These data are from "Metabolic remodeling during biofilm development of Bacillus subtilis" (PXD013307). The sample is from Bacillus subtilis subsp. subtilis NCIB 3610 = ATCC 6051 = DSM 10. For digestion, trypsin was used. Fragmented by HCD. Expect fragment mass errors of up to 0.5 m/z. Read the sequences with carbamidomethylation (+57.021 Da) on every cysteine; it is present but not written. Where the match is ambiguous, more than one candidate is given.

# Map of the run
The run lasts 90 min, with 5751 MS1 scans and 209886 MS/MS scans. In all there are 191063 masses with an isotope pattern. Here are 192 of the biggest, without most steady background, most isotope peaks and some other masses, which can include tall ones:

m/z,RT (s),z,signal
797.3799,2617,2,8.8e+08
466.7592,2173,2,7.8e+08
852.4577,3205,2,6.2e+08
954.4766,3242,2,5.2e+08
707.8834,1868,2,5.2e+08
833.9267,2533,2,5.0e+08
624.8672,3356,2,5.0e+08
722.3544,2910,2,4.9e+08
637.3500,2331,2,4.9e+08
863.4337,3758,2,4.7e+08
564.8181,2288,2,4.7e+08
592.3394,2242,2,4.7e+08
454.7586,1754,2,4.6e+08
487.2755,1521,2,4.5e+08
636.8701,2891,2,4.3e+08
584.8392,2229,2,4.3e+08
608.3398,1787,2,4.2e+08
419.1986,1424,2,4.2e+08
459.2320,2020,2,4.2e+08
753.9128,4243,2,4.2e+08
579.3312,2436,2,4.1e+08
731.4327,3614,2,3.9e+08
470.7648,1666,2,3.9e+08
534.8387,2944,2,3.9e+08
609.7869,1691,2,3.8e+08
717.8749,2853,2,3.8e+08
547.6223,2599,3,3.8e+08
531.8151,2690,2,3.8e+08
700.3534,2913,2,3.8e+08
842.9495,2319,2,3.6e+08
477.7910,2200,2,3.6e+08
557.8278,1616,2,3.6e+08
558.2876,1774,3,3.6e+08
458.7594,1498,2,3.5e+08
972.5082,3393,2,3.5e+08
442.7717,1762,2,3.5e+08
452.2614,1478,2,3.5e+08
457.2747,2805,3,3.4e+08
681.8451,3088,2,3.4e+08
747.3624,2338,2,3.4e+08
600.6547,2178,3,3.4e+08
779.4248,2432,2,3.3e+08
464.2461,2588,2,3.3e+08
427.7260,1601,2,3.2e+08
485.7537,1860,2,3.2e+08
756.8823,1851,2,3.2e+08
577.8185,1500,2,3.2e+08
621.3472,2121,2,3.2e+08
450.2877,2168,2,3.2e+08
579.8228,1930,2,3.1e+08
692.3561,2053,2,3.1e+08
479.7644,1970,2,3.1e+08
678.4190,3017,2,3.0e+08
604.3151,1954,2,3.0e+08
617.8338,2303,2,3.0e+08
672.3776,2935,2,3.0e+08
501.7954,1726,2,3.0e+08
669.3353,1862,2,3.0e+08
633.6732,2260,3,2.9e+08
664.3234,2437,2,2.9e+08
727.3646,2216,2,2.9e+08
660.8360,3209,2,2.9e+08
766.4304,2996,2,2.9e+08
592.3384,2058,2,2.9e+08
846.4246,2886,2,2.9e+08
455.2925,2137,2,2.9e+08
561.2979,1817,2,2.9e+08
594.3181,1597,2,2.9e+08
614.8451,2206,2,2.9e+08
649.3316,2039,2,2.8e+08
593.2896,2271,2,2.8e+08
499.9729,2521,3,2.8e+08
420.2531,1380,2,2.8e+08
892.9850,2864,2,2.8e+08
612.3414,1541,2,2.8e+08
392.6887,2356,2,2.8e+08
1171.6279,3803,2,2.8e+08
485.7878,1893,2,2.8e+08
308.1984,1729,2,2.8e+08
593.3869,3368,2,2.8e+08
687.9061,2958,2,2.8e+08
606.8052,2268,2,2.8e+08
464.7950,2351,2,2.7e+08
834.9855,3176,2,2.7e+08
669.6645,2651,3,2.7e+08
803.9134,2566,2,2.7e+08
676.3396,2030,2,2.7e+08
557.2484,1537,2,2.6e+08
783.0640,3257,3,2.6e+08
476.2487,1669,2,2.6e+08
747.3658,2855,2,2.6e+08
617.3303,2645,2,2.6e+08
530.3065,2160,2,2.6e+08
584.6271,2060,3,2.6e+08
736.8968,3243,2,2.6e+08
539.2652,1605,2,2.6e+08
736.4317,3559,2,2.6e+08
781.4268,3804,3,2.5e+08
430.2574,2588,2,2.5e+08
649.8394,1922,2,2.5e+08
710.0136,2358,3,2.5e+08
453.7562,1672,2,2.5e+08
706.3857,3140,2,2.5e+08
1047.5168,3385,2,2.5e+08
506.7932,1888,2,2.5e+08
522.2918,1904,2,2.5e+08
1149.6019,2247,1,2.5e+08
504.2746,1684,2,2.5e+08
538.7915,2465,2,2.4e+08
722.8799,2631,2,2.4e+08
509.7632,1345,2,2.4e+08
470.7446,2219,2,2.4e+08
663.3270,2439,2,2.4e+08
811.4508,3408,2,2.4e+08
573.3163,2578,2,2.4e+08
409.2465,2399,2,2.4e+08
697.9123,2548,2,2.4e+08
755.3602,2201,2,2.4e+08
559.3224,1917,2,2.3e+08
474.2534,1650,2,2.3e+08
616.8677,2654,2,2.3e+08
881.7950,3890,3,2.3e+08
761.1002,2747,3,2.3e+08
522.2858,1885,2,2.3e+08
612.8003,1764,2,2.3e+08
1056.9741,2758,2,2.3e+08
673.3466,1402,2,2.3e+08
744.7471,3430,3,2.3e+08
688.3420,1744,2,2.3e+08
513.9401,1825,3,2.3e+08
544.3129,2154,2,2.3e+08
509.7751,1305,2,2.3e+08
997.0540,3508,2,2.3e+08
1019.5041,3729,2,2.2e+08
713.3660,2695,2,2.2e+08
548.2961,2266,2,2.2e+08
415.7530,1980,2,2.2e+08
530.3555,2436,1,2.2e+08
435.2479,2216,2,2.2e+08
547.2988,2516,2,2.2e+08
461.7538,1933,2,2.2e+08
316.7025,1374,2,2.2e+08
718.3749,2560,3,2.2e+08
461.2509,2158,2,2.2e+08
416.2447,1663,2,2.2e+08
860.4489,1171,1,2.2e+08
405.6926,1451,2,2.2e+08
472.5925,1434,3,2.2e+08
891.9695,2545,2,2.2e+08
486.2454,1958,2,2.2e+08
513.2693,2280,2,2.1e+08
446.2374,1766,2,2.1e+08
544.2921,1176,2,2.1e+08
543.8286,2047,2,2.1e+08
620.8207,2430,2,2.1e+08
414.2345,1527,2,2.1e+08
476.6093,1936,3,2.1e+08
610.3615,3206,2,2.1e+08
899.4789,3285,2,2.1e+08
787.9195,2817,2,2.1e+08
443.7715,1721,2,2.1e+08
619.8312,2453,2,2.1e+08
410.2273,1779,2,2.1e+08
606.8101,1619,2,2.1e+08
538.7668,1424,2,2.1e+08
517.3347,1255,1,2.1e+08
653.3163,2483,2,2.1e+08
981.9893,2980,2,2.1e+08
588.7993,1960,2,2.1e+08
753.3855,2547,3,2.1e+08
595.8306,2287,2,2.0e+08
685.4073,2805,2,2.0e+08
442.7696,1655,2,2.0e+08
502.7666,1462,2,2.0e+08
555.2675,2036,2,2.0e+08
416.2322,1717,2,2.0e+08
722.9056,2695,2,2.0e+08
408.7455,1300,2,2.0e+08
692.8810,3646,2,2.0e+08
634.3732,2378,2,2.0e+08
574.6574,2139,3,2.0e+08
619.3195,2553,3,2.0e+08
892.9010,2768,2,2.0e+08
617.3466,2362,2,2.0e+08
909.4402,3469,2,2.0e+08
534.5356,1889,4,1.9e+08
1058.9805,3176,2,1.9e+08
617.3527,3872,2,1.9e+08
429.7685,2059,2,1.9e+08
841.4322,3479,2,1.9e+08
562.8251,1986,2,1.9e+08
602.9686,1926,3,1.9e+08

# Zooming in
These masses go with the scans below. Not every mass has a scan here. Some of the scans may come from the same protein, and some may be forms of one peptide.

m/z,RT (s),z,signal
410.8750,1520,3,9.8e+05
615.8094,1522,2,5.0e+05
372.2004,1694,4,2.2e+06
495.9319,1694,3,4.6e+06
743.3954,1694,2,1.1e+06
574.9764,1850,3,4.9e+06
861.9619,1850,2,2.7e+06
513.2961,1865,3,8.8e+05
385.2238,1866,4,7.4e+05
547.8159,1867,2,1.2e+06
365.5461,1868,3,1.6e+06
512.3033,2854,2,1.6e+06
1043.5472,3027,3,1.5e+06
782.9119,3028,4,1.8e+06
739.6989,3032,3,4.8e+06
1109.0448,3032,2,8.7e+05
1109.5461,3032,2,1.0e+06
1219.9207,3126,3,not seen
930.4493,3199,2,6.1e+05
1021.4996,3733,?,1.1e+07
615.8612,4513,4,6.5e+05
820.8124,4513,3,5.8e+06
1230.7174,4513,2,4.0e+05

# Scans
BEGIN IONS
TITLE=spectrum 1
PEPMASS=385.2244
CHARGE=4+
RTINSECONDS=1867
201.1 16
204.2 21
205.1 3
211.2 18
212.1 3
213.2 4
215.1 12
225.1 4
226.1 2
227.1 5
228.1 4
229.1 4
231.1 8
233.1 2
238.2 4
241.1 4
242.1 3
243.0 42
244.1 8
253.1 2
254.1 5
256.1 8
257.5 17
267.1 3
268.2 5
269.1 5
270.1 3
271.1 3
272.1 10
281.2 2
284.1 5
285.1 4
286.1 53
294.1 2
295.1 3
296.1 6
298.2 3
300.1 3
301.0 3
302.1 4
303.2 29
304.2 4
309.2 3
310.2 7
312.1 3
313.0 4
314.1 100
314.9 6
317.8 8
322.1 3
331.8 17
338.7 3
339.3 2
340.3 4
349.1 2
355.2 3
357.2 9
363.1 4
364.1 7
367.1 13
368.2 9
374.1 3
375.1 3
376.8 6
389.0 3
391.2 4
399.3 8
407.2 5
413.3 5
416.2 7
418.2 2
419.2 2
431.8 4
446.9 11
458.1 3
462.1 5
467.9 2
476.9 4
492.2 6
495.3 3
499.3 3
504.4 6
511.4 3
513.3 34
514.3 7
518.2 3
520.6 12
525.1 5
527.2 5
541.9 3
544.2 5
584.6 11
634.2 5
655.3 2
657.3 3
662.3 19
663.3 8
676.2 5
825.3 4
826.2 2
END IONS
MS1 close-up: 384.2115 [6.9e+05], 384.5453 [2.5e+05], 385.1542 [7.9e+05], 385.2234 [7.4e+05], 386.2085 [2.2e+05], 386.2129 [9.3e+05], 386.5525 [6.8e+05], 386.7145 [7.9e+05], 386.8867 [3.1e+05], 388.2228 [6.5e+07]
Candidates: {"SIGIKPEHYPIVGK": "99%"}
Assigned peaks:
b(2)+	201.1
y(2)+	204.2
y(5)++	257.5
y(7)+++	272.1
y(3)-NH3+	286.1
y(3)+	303.2
y(4)-NH3+	399.3
y(12)+++	446.9
b(5)+	499.3
y(5)+	513.3
y(5)+ iso1	514.3
y(9)++	520.6
y(10)++	584.6

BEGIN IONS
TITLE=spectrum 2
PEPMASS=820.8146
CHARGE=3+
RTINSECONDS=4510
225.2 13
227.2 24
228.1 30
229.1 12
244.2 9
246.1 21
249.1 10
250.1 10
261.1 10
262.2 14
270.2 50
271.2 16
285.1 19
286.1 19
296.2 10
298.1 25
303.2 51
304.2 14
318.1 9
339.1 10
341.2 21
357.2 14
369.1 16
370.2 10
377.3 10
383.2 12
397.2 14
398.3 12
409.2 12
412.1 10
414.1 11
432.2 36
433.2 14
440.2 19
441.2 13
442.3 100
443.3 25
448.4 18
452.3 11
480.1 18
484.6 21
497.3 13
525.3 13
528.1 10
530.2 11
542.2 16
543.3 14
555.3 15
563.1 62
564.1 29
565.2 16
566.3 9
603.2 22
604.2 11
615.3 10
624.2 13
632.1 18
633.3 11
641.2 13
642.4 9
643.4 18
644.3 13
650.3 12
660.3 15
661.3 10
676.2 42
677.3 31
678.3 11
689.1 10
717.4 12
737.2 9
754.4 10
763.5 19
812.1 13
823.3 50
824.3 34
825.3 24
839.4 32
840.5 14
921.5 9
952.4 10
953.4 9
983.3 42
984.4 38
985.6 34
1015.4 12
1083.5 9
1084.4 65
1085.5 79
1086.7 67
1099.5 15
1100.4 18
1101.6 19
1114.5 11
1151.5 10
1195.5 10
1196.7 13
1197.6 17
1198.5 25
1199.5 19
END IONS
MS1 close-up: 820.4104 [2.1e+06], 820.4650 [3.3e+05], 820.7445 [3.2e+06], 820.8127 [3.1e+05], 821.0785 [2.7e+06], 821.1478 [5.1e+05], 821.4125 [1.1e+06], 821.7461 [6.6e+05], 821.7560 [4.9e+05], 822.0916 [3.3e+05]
Candidates: {"TALANAVIAAAANIDQLGNIIPVVK": "99%"}
Assigned peaks:
y(2)+	246.1
b(3)+	286.1
b(4)-H2O+	339.1
b(4)+	357.2
y(4)+	442.3
y(4)+ iso1	443.3
b(6)-NH3+	525.3
b(6)+	542.2
y(5)+	555.3
b(7)+	641.2
b(8)+	754.4
y(8)+	839.4
y(8)+ iso1	840.5
y(9)+	952.4
y(11)+	1195.5

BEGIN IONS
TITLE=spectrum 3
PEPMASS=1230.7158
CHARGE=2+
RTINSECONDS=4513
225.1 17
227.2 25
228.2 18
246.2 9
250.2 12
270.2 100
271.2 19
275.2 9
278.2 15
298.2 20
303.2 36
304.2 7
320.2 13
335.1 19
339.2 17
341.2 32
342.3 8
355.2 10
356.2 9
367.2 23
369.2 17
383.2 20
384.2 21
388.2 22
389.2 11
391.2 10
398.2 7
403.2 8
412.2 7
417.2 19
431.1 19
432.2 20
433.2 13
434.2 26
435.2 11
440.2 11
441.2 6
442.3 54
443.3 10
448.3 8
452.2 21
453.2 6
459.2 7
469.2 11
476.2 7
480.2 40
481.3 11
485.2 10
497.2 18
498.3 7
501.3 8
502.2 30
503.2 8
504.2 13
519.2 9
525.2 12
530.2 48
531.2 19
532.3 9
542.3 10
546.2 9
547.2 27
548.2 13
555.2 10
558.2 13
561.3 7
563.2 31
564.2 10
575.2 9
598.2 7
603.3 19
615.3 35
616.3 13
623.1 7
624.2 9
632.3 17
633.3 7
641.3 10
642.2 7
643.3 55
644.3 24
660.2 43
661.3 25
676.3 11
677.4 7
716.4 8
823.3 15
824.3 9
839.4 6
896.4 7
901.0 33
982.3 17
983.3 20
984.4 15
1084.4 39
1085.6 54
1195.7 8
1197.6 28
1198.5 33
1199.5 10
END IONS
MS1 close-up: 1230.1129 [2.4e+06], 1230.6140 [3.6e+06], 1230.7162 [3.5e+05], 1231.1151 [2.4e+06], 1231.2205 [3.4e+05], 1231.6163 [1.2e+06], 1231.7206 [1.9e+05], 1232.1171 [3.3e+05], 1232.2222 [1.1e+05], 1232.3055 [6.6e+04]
The same neutral mass as scan 2, in a different charge state and at about the same time. The peaks in common include scan 2's b(6)+, b(7)+, y(2)+, y(4)+, y(5)+, y(8)+ and y(11)+.
Candidates: {"TALANAVIAAAANIDQLGNIIPVVK": "90%"}
Assigned peaks:
y(2)+	246.2
b(4)-H2O+	339.2
y(4)+	442.3
b(6)-NH3+	525.2
b(6)+	542.3
y(5)+	555.2
b(7)-NH3+	624.2
b(7)+	641.3
y(8)+	839.4
b(10)+	896.4
y(11)+	1195.7

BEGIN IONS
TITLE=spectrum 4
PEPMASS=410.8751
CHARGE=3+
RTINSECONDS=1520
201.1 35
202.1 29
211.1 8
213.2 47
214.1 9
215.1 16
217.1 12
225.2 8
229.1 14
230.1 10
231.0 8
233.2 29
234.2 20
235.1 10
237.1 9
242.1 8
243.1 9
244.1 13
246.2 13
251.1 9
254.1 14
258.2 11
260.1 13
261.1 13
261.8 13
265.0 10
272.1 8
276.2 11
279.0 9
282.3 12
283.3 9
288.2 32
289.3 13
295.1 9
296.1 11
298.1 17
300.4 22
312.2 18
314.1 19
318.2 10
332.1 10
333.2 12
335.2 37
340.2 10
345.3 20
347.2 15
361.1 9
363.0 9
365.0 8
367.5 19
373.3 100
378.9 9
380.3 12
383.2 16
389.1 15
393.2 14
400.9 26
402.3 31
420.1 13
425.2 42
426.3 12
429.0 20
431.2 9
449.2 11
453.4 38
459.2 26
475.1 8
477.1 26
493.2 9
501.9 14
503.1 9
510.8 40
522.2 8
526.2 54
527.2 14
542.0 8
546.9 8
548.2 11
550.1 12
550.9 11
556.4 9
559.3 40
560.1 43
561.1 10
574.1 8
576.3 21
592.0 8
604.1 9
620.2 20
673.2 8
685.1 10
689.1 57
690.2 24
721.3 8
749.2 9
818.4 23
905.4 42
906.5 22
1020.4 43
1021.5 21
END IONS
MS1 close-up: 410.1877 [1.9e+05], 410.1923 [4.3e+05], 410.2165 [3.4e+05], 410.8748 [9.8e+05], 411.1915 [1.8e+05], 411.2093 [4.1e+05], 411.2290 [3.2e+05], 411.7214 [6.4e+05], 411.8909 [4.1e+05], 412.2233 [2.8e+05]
Candidates: {"IPDSEYTHIR": "99%"}
Assigned peaks:
b(2)+	211.1
y(3)++	213.2
y(2)+	288.2
y(5)++	345.3
y(9)+++	373.3
y(3)+	425.2
y(3)+ iso1	426.3
y(7)++	453.4
y(8)++	510.8
y(4)+	526.2
y(4)+ iso1	527.2
y(9)++	559.3
y(6)+	818.4
y(7)+	905.4
y(7)+ iso1	906.5
y(8)+	1020.4
y(8)+ iso1	1021.5

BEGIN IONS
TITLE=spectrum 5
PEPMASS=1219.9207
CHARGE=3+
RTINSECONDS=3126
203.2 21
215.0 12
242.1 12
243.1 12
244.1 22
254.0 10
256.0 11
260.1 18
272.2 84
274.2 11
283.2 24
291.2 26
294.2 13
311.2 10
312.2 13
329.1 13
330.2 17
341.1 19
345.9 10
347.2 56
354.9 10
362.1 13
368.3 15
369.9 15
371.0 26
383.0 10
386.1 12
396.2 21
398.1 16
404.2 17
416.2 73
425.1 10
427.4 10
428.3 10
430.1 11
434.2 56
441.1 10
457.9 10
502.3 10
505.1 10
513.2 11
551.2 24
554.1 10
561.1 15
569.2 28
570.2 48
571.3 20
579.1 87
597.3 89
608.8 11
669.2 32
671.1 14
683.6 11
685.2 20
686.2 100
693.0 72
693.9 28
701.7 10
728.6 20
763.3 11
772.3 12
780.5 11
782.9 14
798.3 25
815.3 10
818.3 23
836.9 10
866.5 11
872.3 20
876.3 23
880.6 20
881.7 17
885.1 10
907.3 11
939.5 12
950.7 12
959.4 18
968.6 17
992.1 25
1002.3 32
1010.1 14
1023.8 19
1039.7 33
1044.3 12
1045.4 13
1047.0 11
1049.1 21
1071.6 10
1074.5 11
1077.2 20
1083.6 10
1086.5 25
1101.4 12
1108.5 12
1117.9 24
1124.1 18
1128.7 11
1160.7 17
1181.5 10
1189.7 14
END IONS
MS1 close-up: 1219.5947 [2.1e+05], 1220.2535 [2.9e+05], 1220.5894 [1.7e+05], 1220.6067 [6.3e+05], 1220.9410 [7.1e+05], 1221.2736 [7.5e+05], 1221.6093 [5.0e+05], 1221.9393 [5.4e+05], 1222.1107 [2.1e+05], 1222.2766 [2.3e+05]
Candidates: {"DGVVSSYLHDGLQEGDSIEISAPAGDFVLDHASQK isolated at M+1": "75%", "none of these": "25%"}
Assigned peaks:
b(3)-H2O+	254.0
b(3)+	272.2
y(3)+	362.1
b(4)+	371.0
y(5)+	570.2
y(5)+ iso1	571.3
y(6)+	685.2
b(13)++	686.2
y(13)++	693.0
y(7)+	798.3
y(9)+	1044.3
b(21)++	1101.4

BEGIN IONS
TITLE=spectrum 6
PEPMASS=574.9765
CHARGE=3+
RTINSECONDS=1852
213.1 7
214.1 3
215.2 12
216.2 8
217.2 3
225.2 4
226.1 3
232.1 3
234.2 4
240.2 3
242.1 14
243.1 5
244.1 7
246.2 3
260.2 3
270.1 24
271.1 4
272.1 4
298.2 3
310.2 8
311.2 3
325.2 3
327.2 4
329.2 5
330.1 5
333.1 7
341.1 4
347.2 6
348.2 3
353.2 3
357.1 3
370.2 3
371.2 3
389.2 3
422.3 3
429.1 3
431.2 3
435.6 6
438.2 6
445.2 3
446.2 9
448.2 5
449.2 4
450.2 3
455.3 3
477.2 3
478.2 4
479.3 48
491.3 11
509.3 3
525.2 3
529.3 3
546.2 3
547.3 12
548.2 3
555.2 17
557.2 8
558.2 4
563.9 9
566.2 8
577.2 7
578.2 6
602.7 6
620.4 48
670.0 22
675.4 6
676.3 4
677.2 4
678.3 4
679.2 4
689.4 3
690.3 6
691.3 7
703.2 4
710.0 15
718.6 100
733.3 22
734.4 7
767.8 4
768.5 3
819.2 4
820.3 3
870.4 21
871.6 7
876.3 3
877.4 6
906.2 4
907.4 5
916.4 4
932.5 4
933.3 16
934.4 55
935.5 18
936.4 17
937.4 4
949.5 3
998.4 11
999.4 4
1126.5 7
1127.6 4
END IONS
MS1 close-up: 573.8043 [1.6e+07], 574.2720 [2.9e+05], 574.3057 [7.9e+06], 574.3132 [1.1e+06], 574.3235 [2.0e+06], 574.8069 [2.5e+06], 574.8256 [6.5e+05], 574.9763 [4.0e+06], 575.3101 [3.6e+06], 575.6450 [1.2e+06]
Candidates: {"STVPVLQQHGETITGR": "99%"}
Assigned peaks:
y(2)+	232.1
b(3)-H2O+	270.1
y(3)+	333.1
y(4)+	446.2
y(13)+++	479.3
y(5)-H2O+	529.3
y(5)+	547.3
y(5)+ iso1	548.2
y(10)-NH3++ or y(10)-H2O++	555.2
y(10)++	563.9
y(11)++	620.4
y(12)++	670.0
y(13)++	718.6
y(7)+	733.3
y(7)+ iso1	734.4
y(14)++	767.8
y(8)+	870.4
y(8)+ iso1	871.6
y(9)+	998.4
y(9)+ iso1	999.4
y(10)+	1126.5
y(10)+ iso1	1127.6

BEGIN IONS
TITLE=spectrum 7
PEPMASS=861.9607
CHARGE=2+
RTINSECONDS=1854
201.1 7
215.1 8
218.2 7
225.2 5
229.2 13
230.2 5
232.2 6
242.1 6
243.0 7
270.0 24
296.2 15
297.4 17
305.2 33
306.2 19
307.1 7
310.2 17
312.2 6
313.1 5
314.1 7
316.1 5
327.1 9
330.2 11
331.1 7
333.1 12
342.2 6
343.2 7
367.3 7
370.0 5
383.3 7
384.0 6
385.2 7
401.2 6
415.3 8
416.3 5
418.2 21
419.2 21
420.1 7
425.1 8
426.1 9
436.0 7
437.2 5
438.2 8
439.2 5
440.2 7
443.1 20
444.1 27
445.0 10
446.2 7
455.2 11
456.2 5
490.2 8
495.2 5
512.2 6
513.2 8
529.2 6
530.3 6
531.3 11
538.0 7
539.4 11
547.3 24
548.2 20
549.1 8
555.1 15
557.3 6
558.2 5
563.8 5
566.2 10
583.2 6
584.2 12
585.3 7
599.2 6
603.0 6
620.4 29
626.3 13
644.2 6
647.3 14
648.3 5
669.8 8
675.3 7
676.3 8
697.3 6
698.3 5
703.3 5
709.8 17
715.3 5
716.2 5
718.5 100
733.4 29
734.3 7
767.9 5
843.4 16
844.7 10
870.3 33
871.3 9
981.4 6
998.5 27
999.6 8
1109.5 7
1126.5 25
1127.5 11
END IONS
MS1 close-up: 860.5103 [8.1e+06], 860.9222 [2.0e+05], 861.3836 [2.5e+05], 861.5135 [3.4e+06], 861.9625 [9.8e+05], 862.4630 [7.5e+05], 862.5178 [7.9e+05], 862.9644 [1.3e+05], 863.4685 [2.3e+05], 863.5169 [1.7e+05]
Same neutral mass as scan 6, at another charge and at about the same time. Shared peaks include scan 6's y(5)+, y(7)+, y(8)+, y(9)+, y(10)+, y(10)++, y(11)++ and y(13)++.
Candidates: {"STVPVLQQHGETITGR": "99%"}
Assigned peaks:
y(2)-NH3+	215.1
y(2)+	232.2
b(3)-H2O+	270.0
y(3)-NH3+	316.1
y(3)+	333.1
b(4)-H2O+	367.3
b(4)+	385.2
y(5)-H2O+	529.2
y(5)+	547.3
y(10)++	563.8
y(11)++	620.4
y(6)+	676.3
y(7)-H2O+	715.3
y(13)++	718.5
y(7)+	733.4
y(7)+ iso1	734.3
y(8)+	870.3
y(8)+ iso1	871.3
y(9)+	998.5
y(9)+ iso1	999.6
y(10)-NH3+	1109.5
y(10)+	1126.5
y(10)+ iso1	1127.5

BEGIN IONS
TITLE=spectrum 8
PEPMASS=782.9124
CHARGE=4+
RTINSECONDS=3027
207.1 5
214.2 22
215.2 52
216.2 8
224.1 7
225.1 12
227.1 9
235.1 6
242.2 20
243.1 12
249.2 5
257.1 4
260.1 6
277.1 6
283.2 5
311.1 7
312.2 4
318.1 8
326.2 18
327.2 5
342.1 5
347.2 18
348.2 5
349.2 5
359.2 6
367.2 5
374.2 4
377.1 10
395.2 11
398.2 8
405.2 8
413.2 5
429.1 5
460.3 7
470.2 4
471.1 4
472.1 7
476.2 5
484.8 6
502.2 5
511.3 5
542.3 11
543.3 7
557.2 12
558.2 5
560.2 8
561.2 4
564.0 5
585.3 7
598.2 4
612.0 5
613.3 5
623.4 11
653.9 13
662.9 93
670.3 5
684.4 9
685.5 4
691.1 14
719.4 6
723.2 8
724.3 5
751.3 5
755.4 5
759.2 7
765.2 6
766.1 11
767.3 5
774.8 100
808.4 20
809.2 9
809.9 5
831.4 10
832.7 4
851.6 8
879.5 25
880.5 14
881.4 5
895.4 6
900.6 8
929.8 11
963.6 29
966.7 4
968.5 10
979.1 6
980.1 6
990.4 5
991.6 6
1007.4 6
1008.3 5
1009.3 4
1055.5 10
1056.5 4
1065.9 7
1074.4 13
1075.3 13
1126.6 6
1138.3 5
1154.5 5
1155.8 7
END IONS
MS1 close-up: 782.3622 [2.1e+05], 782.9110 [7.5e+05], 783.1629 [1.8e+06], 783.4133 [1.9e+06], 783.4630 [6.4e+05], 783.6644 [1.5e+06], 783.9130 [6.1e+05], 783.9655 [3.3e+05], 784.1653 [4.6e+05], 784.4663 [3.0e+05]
Candidates: {"EITSFYLKPEDSKPLPEFQAGQYISIK": "99%"}
Assigned peaks:
a(2)+	215.2
b(2)-H2O+	225.1
y(2)-H2O+	242.2
y(2)+	260.1
b(3)-H2O+	326.2
y(3)+	347.2
b(4)-H2O+	413.2
y(4)+	460.3
y(5)+	623.4
y(18)+++	684.4
y(12)++	691.1
b(20)+++	774.8
y(7)+	808.4
y(7)+ iso1	809.2
y(8)+	879.5
y(8)+ iso1	880.5
y(9)+	1007.4
y(19)++	1074.4
y(20)++	1138.3
y(10)+	1154.5

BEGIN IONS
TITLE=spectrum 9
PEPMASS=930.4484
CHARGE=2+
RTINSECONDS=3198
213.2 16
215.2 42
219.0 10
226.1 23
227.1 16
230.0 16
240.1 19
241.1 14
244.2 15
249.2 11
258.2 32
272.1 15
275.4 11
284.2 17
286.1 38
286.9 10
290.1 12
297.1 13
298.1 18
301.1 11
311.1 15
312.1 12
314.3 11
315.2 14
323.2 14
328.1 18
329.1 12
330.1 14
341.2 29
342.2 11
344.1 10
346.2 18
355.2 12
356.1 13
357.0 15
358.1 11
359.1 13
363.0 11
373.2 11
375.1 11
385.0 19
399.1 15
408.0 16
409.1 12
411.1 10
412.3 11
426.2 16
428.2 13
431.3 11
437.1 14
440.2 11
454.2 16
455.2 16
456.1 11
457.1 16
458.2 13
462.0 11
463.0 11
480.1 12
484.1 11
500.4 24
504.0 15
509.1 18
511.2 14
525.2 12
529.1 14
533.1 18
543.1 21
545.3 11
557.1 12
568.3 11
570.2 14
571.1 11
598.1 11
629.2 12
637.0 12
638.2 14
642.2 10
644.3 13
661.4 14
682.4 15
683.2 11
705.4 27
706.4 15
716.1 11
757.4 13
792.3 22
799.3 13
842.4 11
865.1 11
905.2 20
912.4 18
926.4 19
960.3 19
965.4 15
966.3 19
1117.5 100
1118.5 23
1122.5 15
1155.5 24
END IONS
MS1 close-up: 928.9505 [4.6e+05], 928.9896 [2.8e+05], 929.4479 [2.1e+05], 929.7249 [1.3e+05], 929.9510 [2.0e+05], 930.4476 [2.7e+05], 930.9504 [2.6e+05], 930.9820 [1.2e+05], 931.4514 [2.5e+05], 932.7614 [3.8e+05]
Candidates: {"DVLGDAATPDIMQAWEK": "99%"}
Assigned peaks:
b(2)+	215.2
b(3)+	328.1
b(4)+	385.0
y(3)+	462.0
y(4)+	533.1
a(6)+	543.1
b(7)+	642.2
y(5)+	661.4
y(6)+	792.3
y(7)+	905.2
y(9)+	1117.5
y(9)+ iso1	1118.5

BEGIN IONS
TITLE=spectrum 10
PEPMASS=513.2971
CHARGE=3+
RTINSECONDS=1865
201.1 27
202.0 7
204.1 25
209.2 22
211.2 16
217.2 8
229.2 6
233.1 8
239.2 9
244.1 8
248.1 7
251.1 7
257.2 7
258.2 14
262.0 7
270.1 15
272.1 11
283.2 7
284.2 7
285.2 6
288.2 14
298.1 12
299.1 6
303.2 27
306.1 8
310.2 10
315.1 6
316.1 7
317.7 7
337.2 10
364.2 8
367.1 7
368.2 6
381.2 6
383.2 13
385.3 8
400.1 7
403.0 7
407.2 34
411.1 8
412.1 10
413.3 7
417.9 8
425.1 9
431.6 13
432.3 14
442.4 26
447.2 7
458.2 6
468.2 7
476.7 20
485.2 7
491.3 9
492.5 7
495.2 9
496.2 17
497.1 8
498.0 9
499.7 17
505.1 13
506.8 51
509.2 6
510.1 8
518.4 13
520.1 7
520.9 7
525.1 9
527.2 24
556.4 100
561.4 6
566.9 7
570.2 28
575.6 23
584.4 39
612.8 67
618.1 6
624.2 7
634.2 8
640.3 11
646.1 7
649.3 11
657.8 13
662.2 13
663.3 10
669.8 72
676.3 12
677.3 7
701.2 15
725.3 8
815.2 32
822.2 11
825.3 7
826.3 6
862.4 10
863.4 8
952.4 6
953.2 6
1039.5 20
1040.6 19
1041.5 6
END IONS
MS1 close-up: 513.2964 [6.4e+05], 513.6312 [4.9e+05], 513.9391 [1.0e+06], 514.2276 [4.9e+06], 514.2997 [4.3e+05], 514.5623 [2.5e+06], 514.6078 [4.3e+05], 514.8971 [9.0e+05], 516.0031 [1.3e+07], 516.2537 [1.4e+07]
Same neutral mass as scan 1, in a different charge state and at about the same time. Shared peaks include that scan's b(2)+, y(2)+, y(3)+ and y(10)++.
Candidates: {"SIGIKPEHYPIVGK": "99%"}
Assigned peaks:
b(2)+	201.1
y(2)+	204.1
b(3)+	258.2
y(3)+	303.2
y(7)++	407.2
b(8)++	431.6
y(10)++	584.4
y(12)++	669.8
y(6)+	676.3
b(7)+	725.3
y(9)+	1039.5

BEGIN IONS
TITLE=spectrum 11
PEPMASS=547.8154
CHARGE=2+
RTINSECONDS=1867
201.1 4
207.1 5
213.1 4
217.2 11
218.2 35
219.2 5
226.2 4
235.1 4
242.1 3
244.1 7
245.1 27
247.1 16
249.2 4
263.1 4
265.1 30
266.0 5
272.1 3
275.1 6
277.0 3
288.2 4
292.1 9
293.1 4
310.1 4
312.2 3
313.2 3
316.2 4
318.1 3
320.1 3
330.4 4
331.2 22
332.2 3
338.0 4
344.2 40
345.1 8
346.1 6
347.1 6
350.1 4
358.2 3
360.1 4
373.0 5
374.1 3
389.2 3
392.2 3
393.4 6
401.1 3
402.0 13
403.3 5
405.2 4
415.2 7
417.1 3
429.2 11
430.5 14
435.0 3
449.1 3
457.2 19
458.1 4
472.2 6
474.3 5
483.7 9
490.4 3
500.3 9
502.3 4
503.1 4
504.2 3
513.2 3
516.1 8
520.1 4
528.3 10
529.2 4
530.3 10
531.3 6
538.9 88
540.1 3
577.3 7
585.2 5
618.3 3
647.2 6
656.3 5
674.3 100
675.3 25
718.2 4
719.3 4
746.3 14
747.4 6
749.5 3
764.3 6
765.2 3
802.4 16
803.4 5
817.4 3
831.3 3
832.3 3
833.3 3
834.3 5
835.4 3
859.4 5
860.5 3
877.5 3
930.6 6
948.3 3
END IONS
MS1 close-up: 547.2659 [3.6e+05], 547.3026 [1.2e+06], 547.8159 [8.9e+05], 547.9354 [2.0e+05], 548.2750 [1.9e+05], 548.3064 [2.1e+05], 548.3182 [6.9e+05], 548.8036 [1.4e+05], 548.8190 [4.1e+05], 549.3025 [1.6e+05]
Candidates: {"EYKPFVIAK": "99%"}
Assigned peaks:
y(2)+	218.2
a(2)+	265.1
b(2)-H2O+	275.1
y(3)+	331.2
y(7)++	402.0
y(4)+ or b(7)-H2O++	430.5
y(8)++	483.7
b(4)-H2O+	500.3
p-H2O++	538.9
y(5)+	577.3
y(6)+	674.3
y(6)+ iso1	675.3
b(6)-H2O+	746.3
y(7)+	802.4
y(7)+ iso1	803.4
b(7)+	877.5

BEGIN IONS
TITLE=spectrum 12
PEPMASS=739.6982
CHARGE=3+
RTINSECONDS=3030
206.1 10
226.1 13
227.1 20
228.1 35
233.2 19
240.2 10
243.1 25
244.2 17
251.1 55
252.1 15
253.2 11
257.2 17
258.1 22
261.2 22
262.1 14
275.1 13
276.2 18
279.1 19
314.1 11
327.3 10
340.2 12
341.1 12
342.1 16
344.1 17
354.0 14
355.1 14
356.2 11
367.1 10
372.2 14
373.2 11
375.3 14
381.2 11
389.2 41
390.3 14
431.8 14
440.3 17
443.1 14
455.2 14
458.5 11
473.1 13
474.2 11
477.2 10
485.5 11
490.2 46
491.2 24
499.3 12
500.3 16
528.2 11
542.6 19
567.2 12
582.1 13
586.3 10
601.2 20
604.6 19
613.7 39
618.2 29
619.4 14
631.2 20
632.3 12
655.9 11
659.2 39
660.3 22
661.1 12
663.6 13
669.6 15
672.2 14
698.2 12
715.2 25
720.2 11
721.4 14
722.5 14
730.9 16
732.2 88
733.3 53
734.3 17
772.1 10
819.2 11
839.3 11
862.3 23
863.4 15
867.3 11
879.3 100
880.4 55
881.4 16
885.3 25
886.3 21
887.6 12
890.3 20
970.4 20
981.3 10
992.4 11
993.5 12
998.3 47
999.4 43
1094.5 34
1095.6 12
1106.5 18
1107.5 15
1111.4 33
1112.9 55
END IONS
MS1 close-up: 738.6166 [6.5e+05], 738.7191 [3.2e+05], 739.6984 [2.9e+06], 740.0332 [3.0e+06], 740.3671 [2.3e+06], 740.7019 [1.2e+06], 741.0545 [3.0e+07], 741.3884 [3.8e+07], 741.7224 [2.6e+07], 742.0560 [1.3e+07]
Candidates: {"MFQDHPELLNIFNQTNQK": "99%"}
Assigned peaks:
a(2)+	251.1
y(2)+	275.1
b(2)+	279.1
y(3)+	389.2
y(3)+ iso1	390.3
b(7)++	443.1
y(4)-NH3+	473.1
y(4)+	490.2
y(5)-NH3+ or y(10)-H2O++	601.2
b(10)++	613.7
y(5)+	618.2
y(5)+ iso1	619.4
b(5)+	659.2
b(5)+ iso1	660.3
y(6)-NH3+	715.2
y(6)+	732.2
y(6)+ iso1	733.3
y(7)-NH3+	862.3
y(7)-NH3+ iso1	863.4
y(7)+	879.3
y(7)+ iso1	880.4
b(7)+	885.3
a(8)+ or y(16)++	970.4
y(8)+	992.4
b(8)+	998.3
y(9)+	1106.5
y(9)+ iso1	1107.5
b(9)+	1111.4

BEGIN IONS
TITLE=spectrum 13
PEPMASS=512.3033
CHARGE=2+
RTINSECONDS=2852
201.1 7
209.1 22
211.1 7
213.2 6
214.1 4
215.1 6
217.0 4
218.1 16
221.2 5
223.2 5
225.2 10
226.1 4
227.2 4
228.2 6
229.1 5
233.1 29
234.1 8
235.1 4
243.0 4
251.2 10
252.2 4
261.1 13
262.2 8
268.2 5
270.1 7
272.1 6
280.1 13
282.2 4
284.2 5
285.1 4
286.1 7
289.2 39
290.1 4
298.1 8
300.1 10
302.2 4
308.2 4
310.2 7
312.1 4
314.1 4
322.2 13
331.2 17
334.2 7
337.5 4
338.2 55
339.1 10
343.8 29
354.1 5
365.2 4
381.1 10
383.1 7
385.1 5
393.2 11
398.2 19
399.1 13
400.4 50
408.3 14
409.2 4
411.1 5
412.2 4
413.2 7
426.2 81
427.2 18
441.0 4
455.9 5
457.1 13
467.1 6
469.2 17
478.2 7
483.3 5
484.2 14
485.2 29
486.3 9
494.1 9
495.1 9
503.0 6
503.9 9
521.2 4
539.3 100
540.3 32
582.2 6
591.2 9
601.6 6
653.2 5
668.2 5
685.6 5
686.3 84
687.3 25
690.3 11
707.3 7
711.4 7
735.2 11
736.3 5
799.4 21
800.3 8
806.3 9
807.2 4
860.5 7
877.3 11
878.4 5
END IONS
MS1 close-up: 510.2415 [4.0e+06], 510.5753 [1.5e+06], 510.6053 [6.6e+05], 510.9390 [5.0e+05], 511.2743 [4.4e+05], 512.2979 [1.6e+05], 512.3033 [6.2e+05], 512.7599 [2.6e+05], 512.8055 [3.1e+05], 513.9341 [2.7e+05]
Candidates: {"(pyro)-QILFIHAAK": "99%"}
Assigned peaks:
y(2)-NH3+	201.1
y(2)+	218.1
b(2)+	225.2
y(3)-NH3+	272.1
y(3)+	289.2
a(3)+	310.2
b(3)+	338.2
y(6)++	343.8
y(7)++	400.4
y(4)+	426.2
y(4)+ iso1	427.2
b(4)+	485.2
b(4)+ iso1	486.3
y(5)+	539.3
y(5)+ iso1	540.3
y(6)+	686.3
y(6)+ iso1	687.3
y(7)+	799.4
y(7)+ iso1	800.3
b(7)+	806.3
b(7)+ iso1	807.2
b(8)-NH3+	860.5
b(8)+	877.3
b(8)+ iso1	878.4

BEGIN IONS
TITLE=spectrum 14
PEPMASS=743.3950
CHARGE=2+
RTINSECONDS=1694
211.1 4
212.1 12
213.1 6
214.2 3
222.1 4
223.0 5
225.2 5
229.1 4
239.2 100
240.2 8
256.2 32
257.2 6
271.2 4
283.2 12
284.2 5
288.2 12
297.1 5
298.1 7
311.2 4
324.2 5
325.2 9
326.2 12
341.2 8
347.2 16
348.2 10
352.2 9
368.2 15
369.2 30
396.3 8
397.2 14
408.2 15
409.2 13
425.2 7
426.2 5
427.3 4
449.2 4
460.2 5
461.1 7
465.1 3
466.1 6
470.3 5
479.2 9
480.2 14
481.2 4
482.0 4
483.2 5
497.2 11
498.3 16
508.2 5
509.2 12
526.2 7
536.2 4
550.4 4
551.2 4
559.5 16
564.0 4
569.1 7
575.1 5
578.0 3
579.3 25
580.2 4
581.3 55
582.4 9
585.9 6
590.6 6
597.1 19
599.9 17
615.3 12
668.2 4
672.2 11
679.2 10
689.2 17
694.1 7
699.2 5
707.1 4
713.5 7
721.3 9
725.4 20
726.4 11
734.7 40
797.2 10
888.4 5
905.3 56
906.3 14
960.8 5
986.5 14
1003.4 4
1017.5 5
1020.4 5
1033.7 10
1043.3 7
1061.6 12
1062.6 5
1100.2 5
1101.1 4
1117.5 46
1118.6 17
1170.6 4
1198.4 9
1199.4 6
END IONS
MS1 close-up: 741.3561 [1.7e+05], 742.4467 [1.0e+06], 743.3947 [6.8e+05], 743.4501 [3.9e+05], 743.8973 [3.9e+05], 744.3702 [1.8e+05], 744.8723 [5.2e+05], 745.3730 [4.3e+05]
Compared with scan 4, this peptide measures about 255.17 Da heavier. The peaks in common include that scan's y(2)+, y(3)+, y(4)+, y(7)+, y(8)+ and y(9)++. Shifted by that mass: scan 4's b(2)+ to 466.1 (b(4)+ here).
Candidates: {"VRIPDSEYTHIR": "99%"}
Assigned peaks:
b(2)-NH3+	239.2
b(2)+	256.2
y(2)-NH3+	271.2
y(2)+	288.2
a(3)+	341.2
b(3)-NH3+	352.2
b(3)+	369.2
y(3)-NH3+	408.2
y(3)+	425.2
b(4)-NH3+	449.2
b(4)+	466.1
y(4)-H2O+	508.2
y(4)-NH3+	509.2
y(4)+	526.2
y(9)++	559.5
b(5)+	581.3
b(5)+ iso1	582.4
b(10)++	599.9
b(6)+	668.2
y(5)+	689.2
p-H2O++	734.7
b(7)+	797.2
y(7)-NH3+	888.4
y(7)+	905.3
y(7)+ iso1	906.3
y(8)-NH3+	1003.4
y(8)+	1020.4
b(9)+	1061.6
b(9)+ iso1	1062.6
y(9)+	1117.5
y(9)+ iso1	1118.6
b(10)+	1198.4
b(10)+ iso1	1199.4

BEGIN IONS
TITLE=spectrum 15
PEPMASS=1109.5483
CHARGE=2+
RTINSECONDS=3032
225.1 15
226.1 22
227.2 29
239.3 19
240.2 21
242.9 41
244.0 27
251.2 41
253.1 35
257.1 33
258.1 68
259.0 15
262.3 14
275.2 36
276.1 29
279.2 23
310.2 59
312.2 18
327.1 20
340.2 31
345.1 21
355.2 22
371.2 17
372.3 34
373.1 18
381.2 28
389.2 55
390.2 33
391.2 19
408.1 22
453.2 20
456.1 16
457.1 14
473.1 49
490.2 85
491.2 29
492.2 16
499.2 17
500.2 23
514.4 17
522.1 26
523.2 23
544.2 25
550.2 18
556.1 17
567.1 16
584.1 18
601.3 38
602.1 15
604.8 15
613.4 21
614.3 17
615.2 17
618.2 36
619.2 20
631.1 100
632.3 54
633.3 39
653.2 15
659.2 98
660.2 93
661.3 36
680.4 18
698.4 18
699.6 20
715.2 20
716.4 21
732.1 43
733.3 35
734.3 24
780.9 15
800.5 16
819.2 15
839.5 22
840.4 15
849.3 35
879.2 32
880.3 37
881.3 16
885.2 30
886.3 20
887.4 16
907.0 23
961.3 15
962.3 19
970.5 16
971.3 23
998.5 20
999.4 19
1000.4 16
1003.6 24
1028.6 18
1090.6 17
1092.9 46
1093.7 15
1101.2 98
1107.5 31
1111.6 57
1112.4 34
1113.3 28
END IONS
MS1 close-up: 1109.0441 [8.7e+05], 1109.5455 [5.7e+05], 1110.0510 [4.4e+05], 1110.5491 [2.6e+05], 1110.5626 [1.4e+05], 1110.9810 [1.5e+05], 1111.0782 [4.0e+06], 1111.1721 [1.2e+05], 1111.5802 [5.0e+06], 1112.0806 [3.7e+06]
Candidates: {"MFQDHPELLNIFN(deam)QTNQK": "50%", "MFQDHPELLNIFNQTN(deam)QK": "30%", "MFQDHPELLNIFNQ(deam)TNQK": "5%", "none of these": "15%"}
Assigned peaks (top candidate):
a(2)+	251.2
y(2)+	275.2
b(2)+	279.2
y(3)+	389.2
y(4)+	490.2
y(4)+ iso1	491.2
b(4)+	522.1
y(5)+	618.2
b(5)+	659.2
y(6)+	733.3
y(7)+	880.3
y(7)+ iso1	881.3
b(7)+	885.2
b(7)+ iso1	886.3
y(16)++ or a(8)+	970.5
b(8)+	998.5
y(9)+	1107.5
b(9)+	1111.6
b(9)+ iso1	1112.4

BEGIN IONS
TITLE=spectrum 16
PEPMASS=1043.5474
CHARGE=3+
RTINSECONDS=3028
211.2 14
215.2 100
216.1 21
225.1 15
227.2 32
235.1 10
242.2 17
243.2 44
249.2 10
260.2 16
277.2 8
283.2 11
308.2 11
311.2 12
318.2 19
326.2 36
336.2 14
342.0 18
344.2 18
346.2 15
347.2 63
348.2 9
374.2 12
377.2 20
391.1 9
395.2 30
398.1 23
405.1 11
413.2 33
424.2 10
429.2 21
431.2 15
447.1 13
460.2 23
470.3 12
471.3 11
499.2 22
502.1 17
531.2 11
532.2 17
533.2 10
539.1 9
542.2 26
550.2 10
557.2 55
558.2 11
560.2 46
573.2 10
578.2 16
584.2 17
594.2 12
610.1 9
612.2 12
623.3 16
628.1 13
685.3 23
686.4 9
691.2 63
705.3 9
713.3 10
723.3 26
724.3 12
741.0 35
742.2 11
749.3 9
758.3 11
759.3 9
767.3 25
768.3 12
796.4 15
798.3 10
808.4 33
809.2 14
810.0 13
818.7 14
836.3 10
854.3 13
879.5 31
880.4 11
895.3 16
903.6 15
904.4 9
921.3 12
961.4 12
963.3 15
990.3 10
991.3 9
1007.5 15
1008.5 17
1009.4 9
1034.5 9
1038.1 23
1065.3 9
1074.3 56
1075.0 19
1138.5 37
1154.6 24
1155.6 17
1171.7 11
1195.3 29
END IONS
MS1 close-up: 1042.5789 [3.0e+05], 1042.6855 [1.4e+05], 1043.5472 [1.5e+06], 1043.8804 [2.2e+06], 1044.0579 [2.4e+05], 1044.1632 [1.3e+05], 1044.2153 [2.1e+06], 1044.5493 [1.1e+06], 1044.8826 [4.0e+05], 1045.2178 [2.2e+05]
Same neutral mass as scan 8, in a different charge state and at about the same time. The peaks in common include scan 8's y(3)+, y(4)+, y(7)+, y(8)+, y(9)+, y(10)+, y(19)++ and y(20)++.
Candidates: {"EITSFYLKPEDSKPLPEFQAGQYISIK": "99%"}
Assigned peaks:
a(2)+	215.2
b(2)-H2O+	225.1
y(2)-H2O+	242.2
b(2)+	243.2
y(2)+	260.2
b(3)-H2O+	326.2
b(3)+	344.2
y(3)+	347.2
b(4)-H2O+	413.2
b(4)+	431.2
y(4)+	460.2
b(5)-H2O+	560.2
b(5)+	578.2
b(6)-H2O+	723.3
b(6)-H2O+ iso1	724.3
y(7)+	808.4
y(7)+ iso1	809.2
b(14)++	818.7
b(7)-H2O+ or b(22)+++	836.3
b(7)+	854.3
y(8)+	879.5
y(8)+ iso1	880.4
y(16)++	903.6
y(9)+	1007.5
y(19)++	1074.3
y(20)++	1138.5
y(10)+	1154.6
y(10)+ iso1	1155.6

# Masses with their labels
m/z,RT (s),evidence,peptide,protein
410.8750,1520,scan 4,IPDSEYTHIR,hmp
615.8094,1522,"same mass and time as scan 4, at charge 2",IPDSEYTHIR,hmp
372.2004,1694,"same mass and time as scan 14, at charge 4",VRIPDSEYTHIR,hmp
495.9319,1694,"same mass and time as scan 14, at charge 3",VRIPDSEYTHIR,hmp
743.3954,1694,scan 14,VRIPDSEYTHIR,hmp
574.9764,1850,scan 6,STVPVLQQHGETITGR,hmp
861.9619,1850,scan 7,STVPVLQQHGETITGR,hmp
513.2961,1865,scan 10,SIGIKPEHYPIVGK,hmp
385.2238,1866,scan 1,SIGIKPEHYPIVGK,hmp
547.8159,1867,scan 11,EYKPFVIAK,hmp
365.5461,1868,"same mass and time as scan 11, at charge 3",EYKPFVIAK,hmp
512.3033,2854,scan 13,(pyro)-QILFIHAAK,hmp
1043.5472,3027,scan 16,EITSFYLKPEDSKPLPEFQAGQYISIK,hmp
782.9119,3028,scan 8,EITSFYLKPEDSKPLPEFQAGQYISIK,hmp
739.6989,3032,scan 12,MFQDHPELLNIFNQTNQK,hmp
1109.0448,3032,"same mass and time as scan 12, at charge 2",MFQDHPELLNIFNQTNQK,hmp
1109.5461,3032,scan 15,MFQDHPELLNIFN(deam)QTNQK (uncertain),hmp
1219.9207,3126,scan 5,DGVVSSYLHDGLQEGDSIEISAPAGDFVLDHASQK isolated at M+1 (uncertain),"hmp, if the peptide is right"
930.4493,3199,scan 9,DVLGDAATPDIMQAWEK,hmp
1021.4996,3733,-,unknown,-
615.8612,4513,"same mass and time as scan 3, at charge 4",TALANAVIAAAANIDQLGNIIPVVK,hmp
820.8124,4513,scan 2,TALANAVIAAAANIDQLGNIIPVVK,hmp
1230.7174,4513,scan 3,TALANAVIAAAANIDQLGNIIPVVK,hmp

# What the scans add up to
- Scans 1, 2, 3, 4, 6, 7, 8, 9, 10, 11, 12, 13, 14, 15 and 16: 10 peptides of Flavohemoprotein (hmp, P49852). These scans cover residues 12-27, 32-49, 55-79, 87-100, 108-124, 153-161, 168-206 and 289-297 of its 399 residues. Scan 5 may belong here too.